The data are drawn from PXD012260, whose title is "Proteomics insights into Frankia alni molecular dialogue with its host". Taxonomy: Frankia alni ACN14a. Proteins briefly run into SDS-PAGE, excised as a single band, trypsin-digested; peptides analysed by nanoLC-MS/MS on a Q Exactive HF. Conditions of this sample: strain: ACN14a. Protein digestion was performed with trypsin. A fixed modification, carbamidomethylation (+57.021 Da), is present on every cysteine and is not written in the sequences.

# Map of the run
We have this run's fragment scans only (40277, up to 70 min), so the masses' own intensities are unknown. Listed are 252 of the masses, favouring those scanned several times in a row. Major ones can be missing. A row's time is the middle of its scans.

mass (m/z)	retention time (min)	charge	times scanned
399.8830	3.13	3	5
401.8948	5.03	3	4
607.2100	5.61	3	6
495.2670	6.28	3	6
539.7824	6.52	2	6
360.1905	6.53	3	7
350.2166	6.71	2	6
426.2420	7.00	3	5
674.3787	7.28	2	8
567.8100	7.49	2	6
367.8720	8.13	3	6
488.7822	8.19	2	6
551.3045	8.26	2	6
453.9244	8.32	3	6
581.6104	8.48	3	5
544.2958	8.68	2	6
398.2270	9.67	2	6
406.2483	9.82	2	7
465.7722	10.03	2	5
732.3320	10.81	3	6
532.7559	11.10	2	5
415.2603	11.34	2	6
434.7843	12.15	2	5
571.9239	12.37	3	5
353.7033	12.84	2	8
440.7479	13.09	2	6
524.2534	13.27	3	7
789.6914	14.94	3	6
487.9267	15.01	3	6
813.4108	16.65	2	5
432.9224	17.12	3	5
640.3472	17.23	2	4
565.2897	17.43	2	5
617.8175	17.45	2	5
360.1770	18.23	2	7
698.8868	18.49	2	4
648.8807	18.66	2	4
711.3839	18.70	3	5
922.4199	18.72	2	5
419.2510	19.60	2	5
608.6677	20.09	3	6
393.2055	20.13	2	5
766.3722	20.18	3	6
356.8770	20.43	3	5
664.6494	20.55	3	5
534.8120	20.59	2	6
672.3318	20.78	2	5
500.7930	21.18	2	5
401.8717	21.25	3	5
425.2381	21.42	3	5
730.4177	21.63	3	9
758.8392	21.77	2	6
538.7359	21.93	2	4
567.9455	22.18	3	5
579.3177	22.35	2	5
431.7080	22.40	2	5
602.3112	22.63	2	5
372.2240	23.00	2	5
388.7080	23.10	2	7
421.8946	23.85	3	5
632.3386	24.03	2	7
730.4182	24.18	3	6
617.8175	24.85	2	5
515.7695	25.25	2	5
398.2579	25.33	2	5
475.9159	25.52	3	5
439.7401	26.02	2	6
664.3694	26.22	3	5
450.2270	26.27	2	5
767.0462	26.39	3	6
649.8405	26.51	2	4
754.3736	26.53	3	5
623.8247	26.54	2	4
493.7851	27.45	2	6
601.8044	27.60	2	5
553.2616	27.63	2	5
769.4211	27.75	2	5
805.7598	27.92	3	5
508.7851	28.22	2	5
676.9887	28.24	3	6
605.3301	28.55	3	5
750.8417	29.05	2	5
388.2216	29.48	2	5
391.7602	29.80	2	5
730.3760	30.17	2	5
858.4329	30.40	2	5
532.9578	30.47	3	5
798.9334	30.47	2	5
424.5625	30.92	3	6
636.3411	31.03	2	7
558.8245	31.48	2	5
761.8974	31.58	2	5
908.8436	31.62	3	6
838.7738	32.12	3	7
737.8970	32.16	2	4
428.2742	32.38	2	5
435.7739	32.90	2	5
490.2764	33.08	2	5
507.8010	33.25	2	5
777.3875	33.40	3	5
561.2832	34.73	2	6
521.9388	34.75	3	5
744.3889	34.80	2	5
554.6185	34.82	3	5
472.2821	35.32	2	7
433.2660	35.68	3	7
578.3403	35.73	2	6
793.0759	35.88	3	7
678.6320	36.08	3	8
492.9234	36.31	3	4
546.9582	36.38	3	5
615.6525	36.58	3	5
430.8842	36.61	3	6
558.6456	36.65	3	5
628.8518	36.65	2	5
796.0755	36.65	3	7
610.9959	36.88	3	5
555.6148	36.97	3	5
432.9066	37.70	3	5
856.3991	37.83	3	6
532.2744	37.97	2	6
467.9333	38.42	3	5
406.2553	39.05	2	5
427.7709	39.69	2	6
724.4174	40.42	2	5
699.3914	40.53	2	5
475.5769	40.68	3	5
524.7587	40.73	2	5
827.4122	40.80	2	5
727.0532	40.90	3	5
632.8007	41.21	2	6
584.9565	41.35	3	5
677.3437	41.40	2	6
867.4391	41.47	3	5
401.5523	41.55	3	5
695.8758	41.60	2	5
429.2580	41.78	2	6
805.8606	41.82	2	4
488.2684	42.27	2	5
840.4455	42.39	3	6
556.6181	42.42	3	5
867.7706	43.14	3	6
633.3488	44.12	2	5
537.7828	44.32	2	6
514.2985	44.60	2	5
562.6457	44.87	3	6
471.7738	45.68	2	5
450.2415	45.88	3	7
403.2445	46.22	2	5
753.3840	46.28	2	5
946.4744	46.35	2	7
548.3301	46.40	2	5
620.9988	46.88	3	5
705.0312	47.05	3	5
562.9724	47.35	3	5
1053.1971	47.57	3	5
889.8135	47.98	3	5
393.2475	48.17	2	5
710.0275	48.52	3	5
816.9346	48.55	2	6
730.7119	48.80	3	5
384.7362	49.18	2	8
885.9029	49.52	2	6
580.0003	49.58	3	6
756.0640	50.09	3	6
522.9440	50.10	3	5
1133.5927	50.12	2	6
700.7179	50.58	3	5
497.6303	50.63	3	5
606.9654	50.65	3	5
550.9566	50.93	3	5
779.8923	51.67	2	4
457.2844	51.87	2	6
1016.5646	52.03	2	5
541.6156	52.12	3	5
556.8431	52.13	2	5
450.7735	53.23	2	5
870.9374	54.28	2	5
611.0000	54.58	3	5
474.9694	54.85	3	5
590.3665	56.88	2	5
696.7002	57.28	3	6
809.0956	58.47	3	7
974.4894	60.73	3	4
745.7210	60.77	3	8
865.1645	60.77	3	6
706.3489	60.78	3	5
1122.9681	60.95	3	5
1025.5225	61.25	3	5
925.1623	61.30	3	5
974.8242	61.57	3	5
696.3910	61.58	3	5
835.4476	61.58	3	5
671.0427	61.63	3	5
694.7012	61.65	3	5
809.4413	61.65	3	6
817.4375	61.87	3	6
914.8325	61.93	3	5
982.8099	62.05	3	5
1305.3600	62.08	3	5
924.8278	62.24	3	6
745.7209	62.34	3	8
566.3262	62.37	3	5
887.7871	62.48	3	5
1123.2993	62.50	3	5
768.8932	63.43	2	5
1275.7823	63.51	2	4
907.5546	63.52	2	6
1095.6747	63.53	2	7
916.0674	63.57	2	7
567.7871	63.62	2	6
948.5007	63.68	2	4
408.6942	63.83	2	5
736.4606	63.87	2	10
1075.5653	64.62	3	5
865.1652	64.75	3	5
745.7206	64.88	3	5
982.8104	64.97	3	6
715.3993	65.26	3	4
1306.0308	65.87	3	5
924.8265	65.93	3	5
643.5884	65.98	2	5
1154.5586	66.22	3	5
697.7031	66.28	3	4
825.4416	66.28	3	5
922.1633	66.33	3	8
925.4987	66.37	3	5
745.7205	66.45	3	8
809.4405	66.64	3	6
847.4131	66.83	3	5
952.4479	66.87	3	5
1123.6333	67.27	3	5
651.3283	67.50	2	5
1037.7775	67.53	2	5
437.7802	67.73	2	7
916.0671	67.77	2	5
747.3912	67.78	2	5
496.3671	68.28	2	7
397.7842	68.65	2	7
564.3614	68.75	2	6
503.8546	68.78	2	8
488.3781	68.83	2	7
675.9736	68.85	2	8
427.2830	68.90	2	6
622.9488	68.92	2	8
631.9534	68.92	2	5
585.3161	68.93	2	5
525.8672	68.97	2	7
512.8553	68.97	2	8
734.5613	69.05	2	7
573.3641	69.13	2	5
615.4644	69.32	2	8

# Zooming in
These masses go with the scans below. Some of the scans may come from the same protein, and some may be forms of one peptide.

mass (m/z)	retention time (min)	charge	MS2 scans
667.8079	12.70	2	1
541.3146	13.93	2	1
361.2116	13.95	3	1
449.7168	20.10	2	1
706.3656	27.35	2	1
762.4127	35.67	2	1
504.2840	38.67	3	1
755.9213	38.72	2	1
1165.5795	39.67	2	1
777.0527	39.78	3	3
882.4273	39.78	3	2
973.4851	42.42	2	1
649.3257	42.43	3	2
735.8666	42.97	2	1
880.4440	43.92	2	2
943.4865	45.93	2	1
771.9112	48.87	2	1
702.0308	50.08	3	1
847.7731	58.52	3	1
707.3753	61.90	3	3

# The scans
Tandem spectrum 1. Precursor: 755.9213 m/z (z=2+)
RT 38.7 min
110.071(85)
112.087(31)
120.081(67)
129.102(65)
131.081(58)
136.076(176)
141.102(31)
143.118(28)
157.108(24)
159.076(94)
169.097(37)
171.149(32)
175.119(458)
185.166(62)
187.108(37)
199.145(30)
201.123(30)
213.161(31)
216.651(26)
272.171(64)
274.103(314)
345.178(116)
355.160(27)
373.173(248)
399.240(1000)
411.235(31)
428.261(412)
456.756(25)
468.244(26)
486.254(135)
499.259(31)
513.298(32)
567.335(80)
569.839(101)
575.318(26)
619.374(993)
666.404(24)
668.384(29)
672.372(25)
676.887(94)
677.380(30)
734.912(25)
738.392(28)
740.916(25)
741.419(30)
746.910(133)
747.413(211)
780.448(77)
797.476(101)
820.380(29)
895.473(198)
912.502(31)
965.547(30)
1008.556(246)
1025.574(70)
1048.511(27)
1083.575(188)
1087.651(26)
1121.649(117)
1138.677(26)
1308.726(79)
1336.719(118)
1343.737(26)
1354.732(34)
Peak identities: y1 = 175.119; y4 = 428.261; y7 = 797.476; y7²⁺ = 399.240; y8 = 912.502; y8²⁺ = 456.756; y9 = 1025.574; y9²⁺ = 513.298; y10 = 1138.677; y10²⁺ = 569.839; y11²⁺ = 619.374; y12²⁺ = 676.887; b2 = 159.076; b3 = 274.103; b4 = 373.173; b5 = 486.254; b10 = 1083.575; b13 = 1336.719; y1-H2O = 157.108; y4-NH3 = 411.235; y5-NH3 = 567.335; y6-NH3 = 666.404; y7-NH3 = 780.448; y8-NH3 = 895.473; y9-NH3 = 1008.556; y10-NH3 = 1121.649; b4-H2O = 355.160; b5-H2O = 468.244; a2 = 131.081; a4 = 345.178; a13 = 1308.726; precursor-H2O²⁺ = 746.910; precursor-NH3²⁺ = 747.413; int VL-CO = 185.166; int VL = 213.161; Imm-R-NH3 = 112.087
Call: SADVLLDNVRPGVR
Assignment confidence: very strong
Other candidates: none

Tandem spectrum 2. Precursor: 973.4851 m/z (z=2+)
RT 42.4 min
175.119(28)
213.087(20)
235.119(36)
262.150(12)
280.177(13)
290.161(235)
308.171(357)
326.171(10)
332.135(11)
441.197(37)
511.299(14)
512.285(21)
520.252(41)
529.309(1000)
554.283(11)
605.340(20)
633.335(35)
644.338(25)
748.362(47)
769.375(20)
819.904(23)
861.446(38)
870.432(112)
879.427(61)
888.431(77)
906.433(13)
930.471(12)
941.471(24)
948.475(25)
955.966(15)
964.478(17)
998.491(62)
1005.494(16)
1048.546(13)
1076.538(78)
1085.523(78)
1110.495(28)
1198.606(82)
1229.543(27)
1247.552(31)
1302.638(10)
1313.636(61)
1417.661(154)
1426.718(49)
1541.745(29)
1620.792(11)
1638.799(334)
Peak identities: y1 = 175.119; y2 = 262.150; y5 = 529.309; y6 = 644.338; y8 = 870.432; y9 = 941.471; y10 = 998.491; y11 = 1085.523; y12 = 1198.606; y13 = 1313.636; y14 = 1426.718; y15 = 1541.745; y16 = 1638.799; y16²⁺ = 819.904; y17²⁺ = 888.431; b3 = 308.171; b5 = 520.252; b6 = 633.335; b7 = 748.362; b8 = 861.446; b9 = 948.475; b10 = 1005.494; b11 = 1076.538; b13 = 1302.638; b14 = 1417.661; y5-H2O = 511.299; y5-NH3 = 512.285; y16-H2O = 1620.792; y17-H2O²⁺ = 879.427; b3-H2O = 290.161; b9-H2O = 930.471; a3 = 280.177; a6 = 605.340; a11 = 1048.546; precursor-H2O²⁺ = 964.478; int PD = 213.087; int HP = 235.119; int PDI = 326.171; int PDID = 441.197; int PDIDL = 554.283
Call: GIHPDIDLSGAPEDPGISR
Assignment confidence: very strong
Other candidates: none

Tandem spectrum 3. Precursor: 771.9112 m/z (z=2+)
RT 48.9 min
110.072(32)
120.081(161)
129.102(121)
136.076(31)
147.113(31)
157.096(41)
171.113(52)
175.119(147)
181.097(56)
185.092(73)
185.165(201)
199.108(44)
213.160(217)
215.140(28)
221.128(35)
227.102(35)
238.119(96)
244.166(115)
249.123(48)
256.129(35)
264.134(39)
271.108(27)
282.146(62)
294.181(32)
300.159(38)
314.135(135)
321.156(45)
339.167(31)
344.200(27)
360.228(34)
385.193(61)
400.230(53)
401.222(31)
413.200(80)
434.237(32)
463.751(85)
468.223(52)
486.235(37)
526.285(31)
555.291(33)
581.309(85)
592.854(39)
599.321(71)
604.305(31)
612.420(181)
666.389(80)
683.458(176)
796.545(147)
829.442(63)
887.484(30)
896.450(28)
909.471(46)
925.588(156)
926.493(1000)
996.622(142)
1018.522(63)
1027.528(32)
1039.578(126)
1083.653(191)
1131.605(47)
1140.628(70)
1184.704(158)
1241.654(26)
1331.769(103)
Peak identities: y1 = 175.119; y7 = 829.442; y8 = 926.493; y8²⁺ = 463.751; y9 = 1039.578; y10 = 1140.628; y8-NH3 = 909.471; b5-H2O = 486.235; b6-H2O = 599.321; int GPT-H2O = 238.119; int GPT = 256.129; int PPV = 294.181; int PVTEV = 526.285; Imm-F = 120.081
Call: FGPTTLPPVTEVER
Assignment confidence: strong
Other candidates: none
Probably co-isolated: VLFTSAELAPIVKR/2 at m/z 772.46, with b2 = 213.160; b3 = 360.228; y5 = 612.420; y6 = 683.458; y7 = 796.545; y8 = 925.588; y9 = 996.622; y10 = 1083.653; y11 = 1184.704; y12 = 1331.769

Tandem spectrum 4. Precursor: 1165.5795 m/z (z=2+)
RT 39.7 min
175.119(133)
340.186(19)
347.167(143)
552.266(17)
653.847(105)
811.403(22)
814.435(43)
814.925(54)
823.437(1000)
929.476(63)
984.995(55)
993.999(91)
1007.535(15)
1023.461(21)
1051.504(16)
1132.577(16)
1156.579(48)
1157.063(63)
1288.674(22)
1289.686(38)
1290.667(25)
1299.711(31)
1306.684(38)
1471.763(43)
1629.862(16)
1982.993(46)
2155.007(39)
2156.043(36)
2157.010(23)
Peak identities: y1 = 175.119; y3 = 347.167; y12 = 1306.684; y12²⁺ = 653.847; y15²⁺ = 823.437; y17²⁺ = 929.476; y18²⁺ = 993.999; y19²⁺ = 1051.504; b9 = 1023.461; b18 = 1982.993; y7-NH3 = 811.403; y9-NH3 = 1007.535; y12-H2O = 1288.674; y15-H2O²⁺ = 814.435; y15-NH3²⁺ = 814.925; y18-H2O²⁺ = 984.995; int PIE = 340.186; int PDPIE = 552.266; y12-H2O 13C = 1289.686
Call: LNDEPDPIEPGQPVPLRDGDR isolated at M+1
Assignment confidence: strong
Other candidates: none

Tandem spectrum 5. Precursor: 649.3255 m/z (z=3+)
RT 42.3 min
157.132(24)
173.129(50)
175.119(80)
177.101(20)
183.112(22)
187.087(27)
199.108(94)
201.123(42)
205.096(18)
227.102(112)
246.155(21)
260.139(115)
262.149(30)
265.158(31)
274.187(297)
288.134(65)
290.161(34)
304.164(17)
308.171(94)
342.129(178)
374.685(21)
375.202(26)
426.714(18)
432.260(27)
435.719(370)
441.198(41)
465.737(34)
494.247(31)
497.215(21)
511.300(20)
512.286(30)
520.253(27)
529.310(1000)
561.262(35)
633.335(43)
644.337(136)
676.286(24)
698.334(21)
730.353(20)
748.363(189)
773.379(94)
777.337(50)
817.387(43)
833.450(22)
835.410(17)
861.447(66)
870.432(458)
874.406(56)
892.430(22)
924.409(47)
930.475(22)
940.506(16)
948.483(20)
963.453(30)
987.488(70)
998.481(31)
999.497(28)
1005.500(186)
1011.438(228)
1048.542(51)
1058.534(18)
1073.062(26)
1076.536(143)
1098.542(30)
The same neutral mass as scan 2, at another charge and at about the same time. Recurring here: scan 2's b10, b11, y1, y2, y5, y6, y8 and y10.
Peak identities: y1 = 175.119; y2 = 262.149; y4 = 432.260; y5 = 529.310; y5²⁺ = 265.158; y6 = 644.337; y7 = 773.379; y8 = 870.432; y8²⁺ = 435.719; y10 = 998.481; b3 = 308.171; b5 = 520.253; b6 = 633.335; b7 = 748.363; b7²⁺ = 374.685; b8 = 861.447; b9 = 948.483; b10 = 1005.500; b11 = 1076.536; y5-H2O = 511.300; y5-NH3 = 512.286; y8-H2O²⁺ = 426.714; b3-H2O = 290.161; b7-H2O = 730.353; b9-H2O = 930.475; b9-H2O²⁺ = 465.737; b10-H2O = 987.488; b10-H2O²⁺ = 494.247; b11-H2O = 1058.534; a8 = 833.450; a11 = 1048.542; int LS-CO = 173.129; int LS-H2O = 183.112; int PE-CO = 199.108; int LS = 201.123; int PE = 227.102; int PED = 342.129; int PDID = 441.198
Call: GIHPDIDLSGAPEDPGISR
Assignment confidence: very strong
Other candidates: none

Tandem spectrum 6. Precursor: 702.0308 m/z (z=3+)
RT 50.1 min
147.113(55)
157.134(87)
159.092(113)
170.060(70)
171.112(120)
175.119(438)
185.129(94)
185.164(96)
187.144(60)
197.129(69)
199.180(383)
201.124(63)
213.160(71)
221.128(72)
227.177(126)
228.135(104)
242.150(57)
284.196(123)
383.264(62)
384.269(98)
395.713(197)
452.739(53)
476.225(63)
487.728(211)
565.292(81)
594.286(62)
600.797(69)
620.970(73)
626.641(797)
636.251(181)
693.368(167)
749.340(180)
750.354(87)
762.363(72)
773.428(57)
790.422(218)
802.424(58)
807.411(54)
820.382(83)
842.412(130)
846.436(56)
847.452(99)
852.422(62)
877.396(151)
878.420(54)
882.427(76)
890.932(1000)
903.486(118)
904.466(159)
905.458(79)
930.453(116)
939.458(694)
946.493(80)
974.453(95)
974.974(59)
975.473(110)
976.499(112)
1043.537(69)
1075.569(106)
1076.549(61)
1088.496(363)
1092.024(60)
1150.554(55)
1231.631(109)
Peak identities: y1 = 175.119; y3 = 476.225; y4 = 636.251; y5 = 749.340; y6 = 820.382; y7 = 877.396; y8 = 974.453; y8²⁺ = 487.728; y10 = 1088.496; y16²⁺ = 842.412; y17²⁺ = 890.932; y17³⁺ = 594.286; y18²⁺ = 939.458; y18³⁺ = 626.641; b2 = 227.177; y18-H2O²⁺ = 930.453; a2 = 199.180; int AL-CO = 157.134; int AL = 185.129; int GAL = 242.150; Imm-W = 159.092
Call: LLPPGRGPLDGGPGALCWDR
Assignment confidence: very strong
Other candidates: none

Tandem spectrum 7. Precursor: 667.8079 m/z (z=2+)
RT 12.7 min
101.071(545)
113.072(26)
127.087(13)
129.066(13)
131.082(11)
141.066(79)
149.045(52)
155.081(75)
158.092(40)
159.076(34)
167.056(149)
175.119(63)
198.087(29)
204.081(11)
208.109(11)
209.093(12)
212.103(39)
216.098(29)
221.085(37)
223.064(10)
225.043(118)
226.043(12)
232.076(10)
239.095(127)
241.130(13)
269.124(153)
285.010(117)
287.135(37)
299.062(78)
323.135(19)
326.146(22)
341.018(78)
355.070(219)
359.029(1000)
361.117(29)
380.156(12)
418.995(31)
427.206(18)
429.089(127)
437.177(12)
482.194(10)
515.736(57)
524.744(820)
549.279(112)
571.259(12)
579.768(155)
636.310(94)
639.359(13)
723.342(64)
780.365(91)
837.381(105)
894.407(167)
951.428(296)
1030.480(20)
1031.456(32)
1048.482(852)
Peak identities: y1 = 175.119; y4 = 549.279; y5 = 636.310; y6 = 723.342; y7 = 780.365; y8 = 837.381; y9 = 894.407; y10 = 951.428; y11 = 1048.482; y11²⁺ = 524.744; b2 = 159.076; b3 = 287.135; y1-NH3 = 158.092; y11-NH3 = 1031.456; y11-H2O²⁺ = 515.736; y12-H2O²⁺ = 579.768; b2-H2O = 141.066; b3-H2O = 269.124; a2 = 131.082; int PG-CO = 127.087; int PG = 155.081; int SQ-H2O = 198.087; int PN = 212.103; int SQ = 216.098; int PGGGG = 326.146; Imm-Q = 101.071
Call: ASQPGGGGSSPNYR
Assignment confidence: very strong
Other candidates: none

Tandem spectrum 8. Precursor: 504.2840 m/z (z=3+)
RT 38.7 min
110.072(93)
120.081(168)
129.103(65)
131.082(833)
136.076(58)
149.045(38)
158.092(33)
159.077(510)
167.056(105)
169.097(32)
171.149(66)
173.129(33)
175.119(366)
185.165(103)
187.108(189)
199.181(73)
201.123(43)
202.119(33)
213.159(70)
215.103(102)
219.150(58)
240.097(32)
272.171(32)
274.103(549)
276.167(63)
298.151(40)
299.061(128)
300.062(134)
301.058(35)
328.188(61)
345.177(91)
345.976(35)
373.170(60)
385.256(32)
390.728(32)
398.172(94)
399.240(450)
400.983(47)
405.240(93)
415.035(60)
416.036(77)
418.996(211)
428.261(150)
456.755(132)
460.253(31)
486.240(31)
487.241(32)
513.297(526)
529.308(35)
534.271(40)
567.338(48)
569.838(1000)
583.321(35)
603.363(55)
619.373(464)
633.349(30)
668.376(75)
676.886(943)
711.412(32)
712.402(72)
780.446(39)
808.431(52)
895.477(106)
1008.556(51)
The same neutral mass as scan 1, in a different charge state and at about the same time. The peaks in common include that scan's y1, y4, y7²⁺, y8²⁺, y9²⁺, y10²⁺, y11²⁺ and y12²⁺.
Peak identities: y1 = 175.119; y4 = 428.261; y7²⁺ = 399.240; y8²⁺ = 456.755; y9²⁺ = 513.297; y10²⁺ = 569.838; y11²⁺ = 619.373; y12²⁺ = 676.886; y13²⁺ = 712.402; b2 = 159.077; b3 = 274.103; b4 = 373.170; y1-NH3 = 158.092; y5-NH3 = 567.338; y7-NH3 = 780.446; y7-NH3²⁺ = 390.728; y8-NH3 = 895.477; y9-NH3 = 1008.556; y12-NH3²⁺ = 668.376; a2 = 131.082; a4 = 345.177; int VL-CO = 185.165; int DV-CO = 187.108; int VL = 213.159; int DV = 215.103; int DVL = 328.188
Call: SADVLLDNVRPGVR
Assignment confidence: very strong
Other candidates: none

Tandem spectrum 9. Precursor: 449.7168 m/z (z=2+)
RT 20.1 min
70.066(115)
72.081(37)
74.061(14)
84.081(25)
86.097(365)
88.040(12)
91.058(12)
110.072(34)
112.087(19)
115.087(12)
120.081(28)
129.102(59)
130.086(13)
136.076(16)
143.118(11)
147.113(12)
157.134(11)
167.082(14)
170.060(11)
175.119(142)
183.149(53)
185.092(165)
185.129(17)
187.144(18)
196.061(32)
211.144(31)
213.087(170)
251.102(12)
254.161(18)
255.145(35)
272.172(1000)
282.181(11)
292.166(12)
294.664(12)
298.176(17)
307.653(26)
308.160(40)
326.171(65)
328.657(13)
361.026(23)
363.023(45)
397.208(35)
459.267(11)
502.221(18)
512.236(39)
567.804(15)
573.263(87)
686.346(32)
Peak identities: y1 = 175.119; y2 = 272.172; y4 = 502.221; y5 = 573.263; y6 = 686.346; b2 = 213.087; b3 = 326.171; b4 = 397.208; b5 = 512.236; y2-H2O = 254.161; y2-NH3 = 255.145; b3-H2O = 308.160; a1 = 88.040; a2 = 185.092; a3 = 298.176; int IA-CO = 157.134; int PI-CO = 183.149; int IA = 185.129; int PI = 211.144; int PIA = 282.181; Imm-P = 70.066; Imm-L/I = 86.097; Imm-R-NH3 = 112.087
Call: DPIADDPR
Assignment confidence: very strong
Other candidates: none

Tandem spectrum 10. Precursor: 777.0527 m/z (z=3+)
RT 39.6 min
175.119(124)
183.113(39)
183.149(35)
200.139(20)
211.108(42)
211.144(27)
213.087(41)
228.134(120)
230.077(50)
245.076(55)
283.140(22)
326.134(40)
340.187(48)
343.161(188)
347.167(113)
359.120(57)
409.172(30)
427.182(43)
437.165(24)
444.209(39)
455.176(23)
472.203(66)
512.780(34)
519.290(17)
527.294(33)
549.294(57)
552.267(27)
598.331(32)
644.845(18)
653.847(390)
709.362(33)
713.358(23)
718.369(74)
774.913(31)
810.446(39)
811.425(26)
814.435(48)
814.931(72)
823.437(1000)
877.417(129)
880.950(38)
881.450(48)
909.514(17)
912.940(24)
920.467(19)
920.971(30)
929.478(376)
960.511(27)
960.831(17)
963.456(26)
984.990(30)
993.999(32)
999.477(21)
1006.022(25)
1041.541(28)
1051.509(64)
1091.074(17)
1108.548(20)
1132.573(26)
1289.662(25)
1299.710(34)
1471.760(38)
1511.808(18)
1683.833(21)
Peak identities: y1 = 175.119; y3 = 347.167; y9²⁺ = 512.780; y12²⁺ = 653.847; y13²⁺ = 718.369; y14²⁺ = 774.913; y15²⁺ = 823.437; y16²⁺ = 880.950; y17²⁺ = 929.478; y18²⁺ = 993.999; y19²⁺ = 1051.509; b2 = 228.134; b3 = 343.161; b4 = 472.203; y12-NH3 = 1289.662; y12-H2O²⁺ = 644.845; y13-H2O²⁺ = 709.362; y15-H2O²⁺ = 814.435; y15-NH3²⁺ = 814.931; y17-H2O²⁺ = 920.467; y17-NH3²⁺ = 920.971; y18-H2O²⁺ = 984.990; b2-NH3 = 211.108; b3-NH3 = 326.134; b4-NH3 = 455.176; a2 = 200.139; a4 = 444.209; int PI-CO = 183.149; int PI = 211.144; int PD = 213.087; int ND = 230.077; int DE = 245.076; int PGQ = 283.140; int PIE = 340.187; int NDE = 359.120; int PDPIE = 552.267; y16²⁺ 13C = 881.450
Call: LNDEPDPIEPGQPVPLRDGDR
Assignment confidence: very strong
Other candidates: none

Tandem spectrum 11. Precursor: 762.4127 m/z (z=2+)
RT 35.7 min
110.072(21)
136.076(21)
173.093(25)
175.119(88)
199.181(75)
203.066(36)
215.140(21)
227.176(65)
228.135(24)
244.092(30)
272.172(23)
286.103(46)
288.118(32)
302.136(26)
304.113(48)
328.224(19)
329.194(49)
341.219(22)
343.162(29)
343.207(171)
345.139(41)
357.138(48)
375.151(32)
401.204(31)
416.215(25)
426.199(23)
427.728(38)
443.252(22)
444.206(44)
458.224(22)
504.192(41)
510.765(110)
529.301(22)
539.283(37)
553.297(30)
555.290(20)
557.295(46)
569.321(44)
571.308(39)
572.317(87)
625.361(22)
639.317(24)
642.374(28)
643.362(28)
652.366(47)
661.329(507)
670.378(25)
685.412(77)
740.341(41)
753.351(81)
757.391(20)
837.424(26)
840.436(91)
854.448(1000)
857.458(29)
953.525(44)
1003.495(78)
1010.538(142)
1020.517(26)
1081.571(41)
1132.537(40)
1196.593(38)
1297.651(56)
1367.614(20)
Peak identities: y1 = 175.119; y5 = 572.317; y7 = 757.391; y8 = 854.448; y8²⁺ = 427.728; y9 = 953.525; y10 = 1010.538; y11 = 1081.571; y12 = 1196.593; y13 = 1297.651; b2 = 227.176; b3 = 328.224; b4 = 443.252; b6 = 571.308; b7 = 670.378; y5-NH3 = 555.290; y8-NH3 = 837.424; b6-H2O = 553.297; b7-H2O = 652.366; a2 = 199.181; int LT = 215.140; int AGV = 228.135; int DAG = 244.092; int TDA = 288.118; int DAGV = 343.162; int TDAG = 345.139; int LTDA = 401.204
Call: LLTDAGVPNAPAQTR
Assignment confidence: very strong
Other candidates: none

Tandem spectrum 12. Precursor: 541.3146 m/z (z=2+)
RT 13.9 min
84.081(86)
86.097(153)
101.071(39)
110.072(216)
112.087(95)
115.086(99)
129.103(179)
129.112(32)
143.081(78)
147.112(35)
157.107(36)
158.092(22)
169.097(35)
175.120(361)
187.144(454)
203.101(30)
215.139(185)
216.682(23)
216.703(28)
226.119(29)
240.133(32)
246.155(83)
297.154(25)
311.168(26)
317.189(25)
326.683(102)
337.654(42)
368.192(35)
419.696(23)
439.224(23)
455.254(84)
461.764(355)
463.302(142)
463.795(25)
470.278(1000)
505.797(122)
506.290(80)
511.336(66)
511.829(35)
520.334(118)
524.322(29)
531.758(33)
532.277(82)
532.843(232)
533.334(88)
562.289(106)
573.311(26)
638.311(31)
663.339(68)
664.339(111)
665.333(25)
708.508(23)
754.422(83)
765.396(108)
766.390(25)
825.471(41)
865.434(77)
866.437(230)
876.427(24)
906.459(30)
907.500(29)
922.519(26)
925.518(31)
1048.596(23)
Peak identities: y1 = 175.120; y9²⁺ = 470.278; y10²⁺ = 505.797; b2 = 143.081; b3 = 240.133; b4 = 311.168; b5 = 368.192; b6 = 439.224; b10 = 907.500; y1-H2O = 157.107; y1-NH3 = 158.092; y7-NH3 = 754.422; y8-NH3 = 825.471; y9-NH3 = 922.519; y9-NH3²⁺ = 461.764; a2 = 115.086; int PAG = 226.119; int APAG = 297.154; Imm-L/I = 86.097; Imm-Q = 101.071; Imm-R-NH3 = 112.087; Imm-R = 129.112
Call: AAPAGAAQLRR
Assignment confidence: very strong
Other candidates: none

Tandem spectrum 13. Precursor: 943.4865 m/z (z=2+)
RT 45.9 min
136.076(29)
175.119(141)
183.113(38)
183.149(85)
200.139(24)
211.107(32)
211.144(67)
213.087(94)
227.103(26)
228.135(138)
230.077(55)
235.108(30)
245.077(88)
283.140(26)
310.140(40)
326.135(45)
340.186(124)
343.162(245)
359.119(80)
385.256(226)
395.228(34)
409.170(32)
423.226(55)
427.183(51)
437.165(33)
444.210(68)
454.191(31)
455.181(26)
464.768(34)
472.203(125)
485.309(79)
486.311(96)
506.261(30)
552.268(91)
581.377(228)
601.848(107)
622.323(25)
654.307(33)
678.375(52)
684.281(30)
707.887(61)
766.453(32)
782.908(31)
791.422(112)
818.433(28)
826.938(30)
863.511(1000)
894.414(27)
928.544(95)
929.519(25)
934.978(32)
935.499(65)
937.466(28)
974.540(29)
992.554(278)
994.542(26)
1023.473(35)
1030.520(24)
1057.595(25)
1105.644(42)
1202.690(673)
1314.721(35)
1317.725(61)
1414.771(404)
Compared with scan 10, this peptide measures about 443.18 Da lighter. Shared peaks include that scan's b2, b3, b4 and y1. Shifted by that mass, divided by the ion's charge: scan 10's y15²⁺ to 601.848 (y11²⁺ here), y17²⁺ to 707.887 (y13²⁺ here).
Peak identities: y1 = 175.119; y3 = 385.256; y5 = 581.377; y7 = 766.453; y8 = 863.511; y9 = 992.554; y10 = 1105.644; y11 = 1202.690; y11²⁺ = 601.848; y12 = 1317.725; y13 = 1414.771; y13²⁺ = 707.887; b2 = 228.135; b3 = 343.162; b4 = 472.203; b6 = 684.281; b8 = 894.414; b9 = 1023.473; y9-H2O = 974.540; b2-NH3 = 211.107; b3-NH3 = 326.135; b4-H2O = 454.191; b4-NH3 = 455.181; a2 = 200.139; a4 = 444.210; precursor-NH3²⁺ = 934.978; int PI-CO = 183.149; int PI = 211.144; int PD = 213.087; int EP = 227.103; int ND = 230.077; int DE = 245.077; int PGQ = 283.140; int PDP = 310.140; int PIE = 340.186; int NDE = 359.119; int PDPI = 423.226; int PDPIE = 552.268; int PIEPGQ = 622.323
Call: LNDEPDPIEPGQPVPLR
Assignment confidence: very strong
Other candidates: none

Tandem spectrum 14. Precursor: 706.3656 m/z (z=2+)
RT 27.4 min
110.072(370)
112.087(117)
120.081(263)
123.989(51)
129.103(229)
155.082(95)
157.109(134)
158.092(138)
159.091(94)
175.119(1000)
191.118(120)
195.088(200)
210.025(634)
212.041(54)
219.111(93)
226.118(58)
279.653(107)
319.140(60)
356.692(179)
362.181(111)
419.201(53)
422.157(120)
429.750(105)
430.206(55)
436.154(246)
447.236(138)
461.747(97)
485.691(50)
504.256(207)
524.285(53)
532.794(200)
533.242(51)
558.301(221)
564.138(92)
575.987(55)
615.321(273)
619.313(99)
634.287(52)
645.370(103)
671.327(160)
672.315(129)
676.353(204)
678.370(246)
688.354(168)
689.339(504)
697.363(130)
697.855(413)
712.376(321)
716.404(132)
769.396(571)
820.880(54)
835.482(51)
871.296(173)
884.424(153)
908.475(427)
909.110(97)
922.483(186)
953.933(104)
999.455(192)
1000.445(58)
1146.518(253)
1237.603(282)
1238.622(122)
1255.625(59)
Peak identities: y1 = 175.119; y7 = 908.475; y8²⁺ = 532.794; b2 = 219.111; b4 = 504.256; b8 = 922.483; b8²⁺ = 461.747; b10 = 1237.603; b10²⁺ = 619.313; y1-H2O = 157.109; y1-NH3 = 158.092; y8-NH3²⁺ = 524.285; a2 = 191.118; precursor-H2O²⁺ = 697.363; precursor-NH3²⁺ = 697.855; Imm-H = 110.072; Imm-R-NH3 = 112.087; Imm-F = 120.081; Imm-W = 159.091
Call: FAERPLAHWER
Assignment confidence: very strong
Other candidates: none

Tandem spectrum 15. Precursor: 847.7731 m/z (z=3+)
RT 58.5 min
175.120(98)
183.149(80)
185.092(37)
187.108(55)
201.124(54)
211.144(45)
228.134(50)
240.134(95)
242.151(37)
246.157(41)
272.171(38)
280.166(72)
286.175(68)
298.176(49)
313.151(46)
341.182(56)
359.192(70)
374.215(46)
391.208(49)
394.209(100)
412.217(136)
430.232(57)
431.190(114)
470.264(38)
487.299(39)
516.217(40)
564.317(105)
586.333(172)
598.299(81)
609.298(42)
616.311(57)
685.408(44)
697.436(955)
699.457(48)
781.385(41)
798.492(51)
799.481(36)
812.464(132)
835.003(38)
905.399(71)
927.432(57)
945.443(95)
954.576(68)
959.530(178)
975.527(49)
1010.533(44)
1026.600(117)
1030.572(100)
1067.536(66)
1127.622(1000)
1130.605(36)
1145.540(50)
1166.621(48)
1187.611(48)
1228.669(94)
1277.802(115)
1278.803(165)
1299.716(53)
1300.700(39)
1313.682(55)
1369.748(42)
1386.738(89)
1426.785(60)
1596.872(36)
Peak identities: y1 = 175.120; y2 = 246.157; y3 = 374.215; y4 = 487.299; y6 = 697.436; y7 = 812.464; y8 = 959.530; y9 = 1030.572; y10 = 1127.622; y10²⁺ = 564.317; y11 = 1228.669; y12 = 1299.716; y13 = 1386.738; y15 = 1596.872; b4 = 359.192; b5 = 430.232; b6 = 616.311; b10 = 945.443; b3-H2O = 240.134; b4-H2O = 341.182; b5-H2O = 412.217; b6-H2O = 598.299; b10-H2O = 927.432; int PL-CO = 183.149; int TV = 201.124; int PL = 211.144; int LQ = 242.151; int PLS-H2O = 280.166; int PLS = 298.176; int PAFD = 431.190; int PLSAT = 470.264
Call: GTVTAWGTGNPLSATPAFDPLLQAR
Assignment confidence: very strong
Other candidates: none

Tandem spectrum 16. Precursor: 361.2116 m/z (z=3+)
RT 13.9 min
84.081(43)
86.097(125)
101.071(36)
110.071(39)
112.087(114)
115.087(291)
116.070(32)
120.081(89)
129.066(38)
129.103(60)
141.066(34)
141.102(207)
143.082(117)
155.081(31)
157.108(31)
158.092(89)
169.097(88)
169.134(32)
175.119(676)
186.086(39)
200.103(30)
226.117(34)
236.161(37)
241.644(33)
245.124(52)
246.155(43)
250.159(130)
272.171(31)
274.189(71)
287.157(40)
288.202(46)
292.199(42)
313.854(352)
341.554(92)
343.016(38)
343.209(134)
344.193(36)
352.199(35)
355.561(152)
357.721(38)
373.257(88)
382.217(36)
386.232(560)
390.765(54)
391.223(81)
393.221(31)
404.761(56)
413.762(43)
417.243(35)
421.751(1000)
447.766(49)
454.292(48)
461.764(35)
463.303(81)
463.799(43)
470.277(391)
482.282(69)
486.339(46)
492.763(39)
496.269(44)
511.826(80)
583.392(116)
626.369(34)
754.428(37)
The same neutral mass as scan 12, at another charge and at about the same time. Shared peaks include scan 12's b2, y1 and y9²⁺.
Peak identities: y1 = 175.119; y6²⁺ = 357.721; y7²⁺ = 386.232; y8²⁺ = 421.751; y9²⁺ = 470.277; y9³⁺ = 313.854; b2 = 143.082; y1-H2O = 157.108; y1-NH3 = 158.092; y5-NH3 = 626.369; y7-NH3 = 754.428; y9-NH3²⁺ = 461.764; a2 = 115.087; int AG = 129.066; int AP-CO = 141.102; int AP = 169.097; int AQ = 200.103; int PAG = 226.117; Imm-L/I = 86.097; Imm-Q = 101.071; Imm-R-NH3 = 112.087
Call: AAPAGAAQLRR
Assignment confidence: very strong
Other candidates: none

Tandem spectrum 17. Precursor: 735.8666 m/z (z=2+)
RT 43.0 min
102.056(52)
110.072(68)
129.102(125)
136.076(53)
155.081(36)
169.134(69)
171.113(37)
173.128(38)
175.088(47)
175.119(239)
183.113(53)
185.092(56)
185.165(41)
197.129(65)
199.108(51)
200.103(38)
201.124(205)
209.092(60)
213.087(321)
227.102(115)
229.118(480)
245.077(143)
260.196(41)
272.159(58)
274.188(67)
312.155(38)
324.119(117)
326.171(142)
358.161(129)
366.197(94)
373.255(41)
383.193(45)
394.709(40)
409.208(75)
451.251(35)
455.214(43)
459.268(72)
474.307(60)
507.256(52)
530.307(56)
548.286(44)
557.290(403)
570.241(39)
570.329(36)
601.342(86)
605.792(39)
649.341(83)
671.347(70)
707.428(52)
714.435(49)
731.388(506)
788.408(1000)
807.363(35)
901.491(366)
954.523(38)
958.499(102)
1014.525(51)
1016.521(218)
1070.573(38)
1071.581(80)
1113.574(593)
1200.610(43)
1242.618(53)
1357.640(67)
Peak identities: y1 = 175.119; y2 = 274.188; y3 = 373.255; y4 = 474.307; y6 = 731.388; y6²⁺ = 366.197; y7 = 788.408; y7²⁺ = 394.709; y8 = 901.491; y8²⁺ = 451.251; y9 = 1016.521; y10 = 1113.574; y10²⁺ = 557.290; y11 = 1242.618; y12 = 1357.640; b2 = 229.118; b3 = 358.161; b4 = 455.214; b5 = 570.241; y10-H2O²⁺ = 548.286; a2 = 201.124; int GP = 155.081; int LG = 171.113; int PD-CO = 185.092; int EP-CO = 199.108; int EP-H2O = 209.092; int PD = 213.087; int EP = 227.102; int DE = 245.077; int PDL = 326.171; int PDLG = 383.193; Imm-E = 102.056
Call: IDEPDLGPCTVVR
Assignment confidence: very strong
Other candidates: none

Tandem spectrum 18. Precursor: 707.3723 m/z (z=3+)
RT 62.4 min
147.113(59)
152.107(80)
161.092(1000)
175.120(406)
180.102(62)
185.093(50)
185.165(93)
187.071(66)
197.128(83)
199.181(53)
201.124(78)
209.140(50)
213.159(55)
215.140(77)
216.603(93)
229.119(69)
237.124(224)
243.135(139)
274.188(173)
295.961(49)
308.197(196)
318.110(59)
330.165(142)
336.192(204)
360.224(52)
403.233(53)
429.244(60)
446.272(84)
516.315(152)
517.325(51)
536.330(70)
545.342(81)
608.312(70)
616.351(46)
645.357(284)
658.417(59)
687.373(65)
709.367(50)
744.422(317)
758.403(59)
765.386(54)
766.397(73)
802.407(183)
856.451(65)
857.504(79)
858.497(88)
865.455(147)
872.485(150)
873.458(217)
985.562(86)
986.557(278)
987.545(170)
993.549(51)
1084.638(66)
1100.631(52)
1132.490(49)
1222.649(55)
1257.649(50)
Peak identities: no assignments
Call: unidentified

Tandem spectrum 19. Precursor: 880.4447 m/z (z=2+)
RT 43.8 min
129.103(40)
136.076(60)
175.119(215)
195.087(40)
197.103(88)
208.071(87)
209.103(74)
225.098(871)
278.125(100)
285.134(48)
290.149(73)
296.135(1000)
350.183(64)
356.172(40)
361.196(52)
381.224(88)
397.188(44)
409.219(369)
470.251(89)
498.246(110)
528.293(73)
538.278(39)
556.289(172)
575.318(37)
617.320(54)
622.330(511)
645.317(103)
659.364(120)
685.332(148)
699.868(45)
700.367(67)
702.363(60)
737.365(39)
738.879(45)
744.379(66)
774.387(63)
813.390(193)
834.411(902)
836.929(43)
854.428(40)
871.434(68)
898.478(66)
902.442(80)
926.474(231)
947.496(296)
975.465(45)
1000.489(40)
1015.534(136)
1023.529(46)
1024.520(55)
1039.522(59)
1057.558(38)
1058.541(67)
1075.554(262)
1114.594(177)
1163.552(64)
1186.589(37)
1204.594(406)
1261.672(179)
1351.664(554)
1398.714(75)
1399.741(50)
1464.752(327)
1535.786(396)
Peak identities: y1 = 175.119; y6 = 622.330; y7 = 737.365; y8 = 834.411; y9 = 947.496; y10 = 1075.554; y10²⁺ = 538.278; y11 = 1204.594; y12 = 1351.664; y13 = 1464.752; y14 = 1535.786; y15²⁺ = 836.929; b2 = 225.098; b3 = 296.135; b4 = 409.219; b5 = 556.289; b6 = 685.332; b7 = 813.390; b8 = 926.474; b9 = 1023.529; y11-H2O = 1186.589; b3-H2O = 278.125; a2 = 197.103; a4 = 381.224; a5 = 528.293; a8 = 898.478; precursor-H2O²⁺ = 871.434; int HA = 209.103; Imm-Y = 136.076
Call: SHALFEQLPDGGYAVR
Assignment confidence: very strong
Other candidates: none

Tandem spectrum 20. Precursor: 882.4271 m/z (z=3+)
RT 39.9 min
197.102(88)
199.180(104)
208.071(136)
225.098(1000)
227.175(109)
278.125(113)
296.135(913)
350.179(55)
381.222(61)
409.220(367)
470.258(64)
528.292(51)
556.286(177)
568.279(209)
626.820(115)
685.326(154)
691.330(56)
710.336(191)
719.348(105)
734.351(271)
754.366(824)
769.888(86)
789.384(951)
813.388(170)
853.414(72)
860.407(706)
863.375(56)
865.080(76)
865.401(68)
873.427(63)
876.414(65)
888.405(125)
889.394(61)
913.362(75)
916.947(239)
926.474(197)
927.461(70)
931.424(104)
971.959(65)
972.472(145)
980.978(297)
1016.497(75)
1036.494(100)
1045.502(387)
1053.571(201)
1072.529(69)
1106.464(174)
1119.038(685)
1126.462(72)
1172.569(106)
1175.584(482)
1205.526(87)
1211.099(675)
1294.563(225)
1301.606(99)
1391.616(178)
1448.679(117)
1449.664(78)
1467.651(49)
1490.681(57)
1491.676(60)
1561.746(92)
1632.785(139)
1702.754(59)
Compared with scan 19, this peptide measures about 885.38 Da heavier. Shared peaks include that scan's b2, b3, b4, b5, b6, b7 and b8. Moved by the same mass, divided by the ion's charge: that scan's y10²⁺ to 980.978 (y19²⁺ here).
Peak identities: y8 = 789.384; y15²⁺ = 754.366; y17²⁺ = 860.407; y18²⁺ = 916.947; y19²⁺ = 980.978; y20²⁺ = 1045.502; y21²⁺ = 1119.038; y22²⁺ = 1175.584; y23²⁺ = 1211.099; y24³⁺ = 853.414; b2 = 225.098; b3 = 296.135; b4 = 409.220; b5 = 556.286; b6 = 685.326; b7 = 813.388; b8 = 926.474; y19-NH3²⁺ = 972.472; y20-H2O²⁺ = 1036.494; b3-H2O = 278.125; a2 = 197.102; a4 = 381.222; a5 = 528.292
Call: SHALFEQLPDGGYAVRDPGSTNGTR
Assignment confidence: strong
Other candidates: none

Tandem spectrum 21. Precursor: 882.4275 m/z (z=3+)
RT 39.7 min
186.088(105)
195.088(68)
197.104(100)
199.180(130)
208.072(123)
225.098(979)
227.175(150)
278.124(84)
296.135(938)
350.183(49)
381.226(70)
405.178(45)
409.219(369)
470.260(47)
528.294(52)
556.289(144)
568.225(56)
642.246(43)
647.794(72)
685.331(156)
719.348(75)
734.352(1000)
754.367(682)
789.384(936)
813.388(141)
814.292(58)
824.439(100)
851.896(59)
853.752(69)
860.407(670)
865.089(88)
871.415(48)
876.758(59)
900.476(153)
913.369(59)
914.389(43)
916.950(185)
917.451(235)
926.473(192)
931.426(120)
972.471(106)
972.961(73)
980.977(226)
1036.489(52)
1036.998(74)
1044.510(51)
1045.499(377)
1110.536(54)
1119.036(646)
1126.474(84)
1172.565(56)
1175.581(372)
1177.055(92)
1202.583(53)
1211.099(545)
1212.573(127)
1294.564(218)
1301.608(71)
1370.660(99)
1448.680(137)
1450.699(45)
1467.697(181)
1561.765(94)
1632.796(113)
Same precursor as scan 20 and at about the same time. Recurring here: that scan's y15²⁺, y17²⁺, y18²⁺, y19²⁺, y20²⁺, y21²⁺, y22²⁺ and y23²⁺.
Peak identities: y8 = 789.384; y14 = 1450.699; y15²⁺ = 754.367; y17²⁺ = 860.407; y18²⁺ = 916.950; y19²⁺ = 980.977; y20²⁺ = 1045.499; y21²⁺ = 1119.036; y22²⁺ = 1175.581; y23²⁺ = 1211.099; b2 = 225.098; b3 = 296.135; b4 = 409.219; b5 = 556.289; b6 = 685.331; b7 = 813.388; b8 = 926.473; y17-NH3²⁺ = 851.896; y19-NH3²⁺ = 972.471; y20-H2O²⁺ = 1036.489; y23-NH3²⁺ = 1202.583; b3-H2O = 278.124; b23-NH3²⁺ = 1177.055; a2 = 197.104; a4 = 381.226; a5 = 528.294; precursor-NH3³⁺ = 876.758; int FEQ = 405.178; y18²⁺ 13C = 917.451; y20-H2O²⁺ 13C = 1036.998
Call: SHALFEQLPDGGYAVRDPGSTNGTR
Assignment confidence: strong
Other candidates: none
Probably co-isolated: LLAGDPAGGVVGDHAGDDAG/2 at m/z 882.41, with b2 = 227.175; b5 = 470.260; y7 = 642.246; y9 = 814.292; y10 = 913.369; y13 = 1126.474; y15 = 1294.564

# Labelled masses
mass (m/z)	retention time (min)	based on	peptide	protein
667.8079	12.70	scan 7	ASQPGGGGSSPNYR	Formyl-CoA transferase (Q0RJZ5)
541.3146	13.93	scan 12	AAPAGAAQLRR	Formyl-CoA transferase (Q0RJZ5)
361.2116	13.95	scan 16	AAPAGAAQLRR	Formyl-CoA transferase (Q0RJZ5)
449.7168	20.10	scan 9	DPIADDPR	FHA domain-containing protein (Q0RBP1)
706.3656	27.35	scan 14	FAERPLAHWER	Formyl-CoA transferase (Q0RJZ5)
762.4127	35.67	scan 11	LLTDAGVPNAPAQTR	Formyl-CoA transferase (Q0RJZ5)
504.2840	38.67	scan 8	SADVLLDNVRPGVR	Formyl-CoA transferase (Q0RJZ5)
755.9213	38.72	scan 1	SADVLLDNVRPGVR	Formyl-CoA transferase (Q0RJZ5)
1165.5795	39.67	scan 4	LNDEPDPIEPGQPVPLRDGDR isolated at M+1	FHA domain-containing protein (Q0RBP1)
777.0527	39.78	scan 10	LNDEPDPIEPGQPVPLRDGDR	FHA domain-containing protein (Q0RBP1)
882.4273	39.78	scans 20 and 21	SHALFEQLPDGGYAVRDPGSTNGTR	FHA domain-containing protein (Q0RBP1)
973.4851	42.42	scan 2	GIHPDIDLSGAPEDPGISR	FHA domain-containing protein (Q0RBP1)
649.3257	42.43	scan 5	GIHPDIDLSGAPEDPGISR	FHA domain-containing protein (Q0RBP1)
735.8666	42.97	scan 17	IDEPDLGPCTVVR	Formyl-CoA transferase (Q0RJZ5)
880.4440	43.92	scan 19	SHALFEQLPDGGYAVR	FHA domain-containing protein (Q0RBP1)
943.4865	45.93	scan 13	LNDEPDPIEPGQPVPLR	FHA domain-containing protein (Q0RBP1)
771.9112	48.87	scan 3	FGPTTLPPVTEVER	Acetoacetate decarboxylase (Q0RL31)
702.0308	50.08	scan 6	LLPPGRGPLDGGPGALCWDR	Formyl-CoA transferase (Q0RJZ5)
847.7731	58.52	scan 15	GTVTAWGTGNPLSATPAFDPLLQAR	Formyl-CoA transferase (Q0RJZ5)
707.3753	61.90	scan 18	unknown	-

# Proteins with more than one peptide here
- Scans 1, 6, 7, 8, 11, 12, 14, 15, 16 and 17: 8 peptides of Formyl-CoA transferase (FRAAL3522, Q0RJZ5). These scans cover residues 36-55, 65-75, 221-234, 296-321, 478-491, 511-535 and 733-745 of its 797 residues.
- Scans 2, 4, 5, 9, 10, 13, 19, 20 and 21: 6 peptides of FHA domain-containing protein (FRAAL6520, Q0RBP1). These scans cover residues 365-372 and 436-500 of its 514 residues.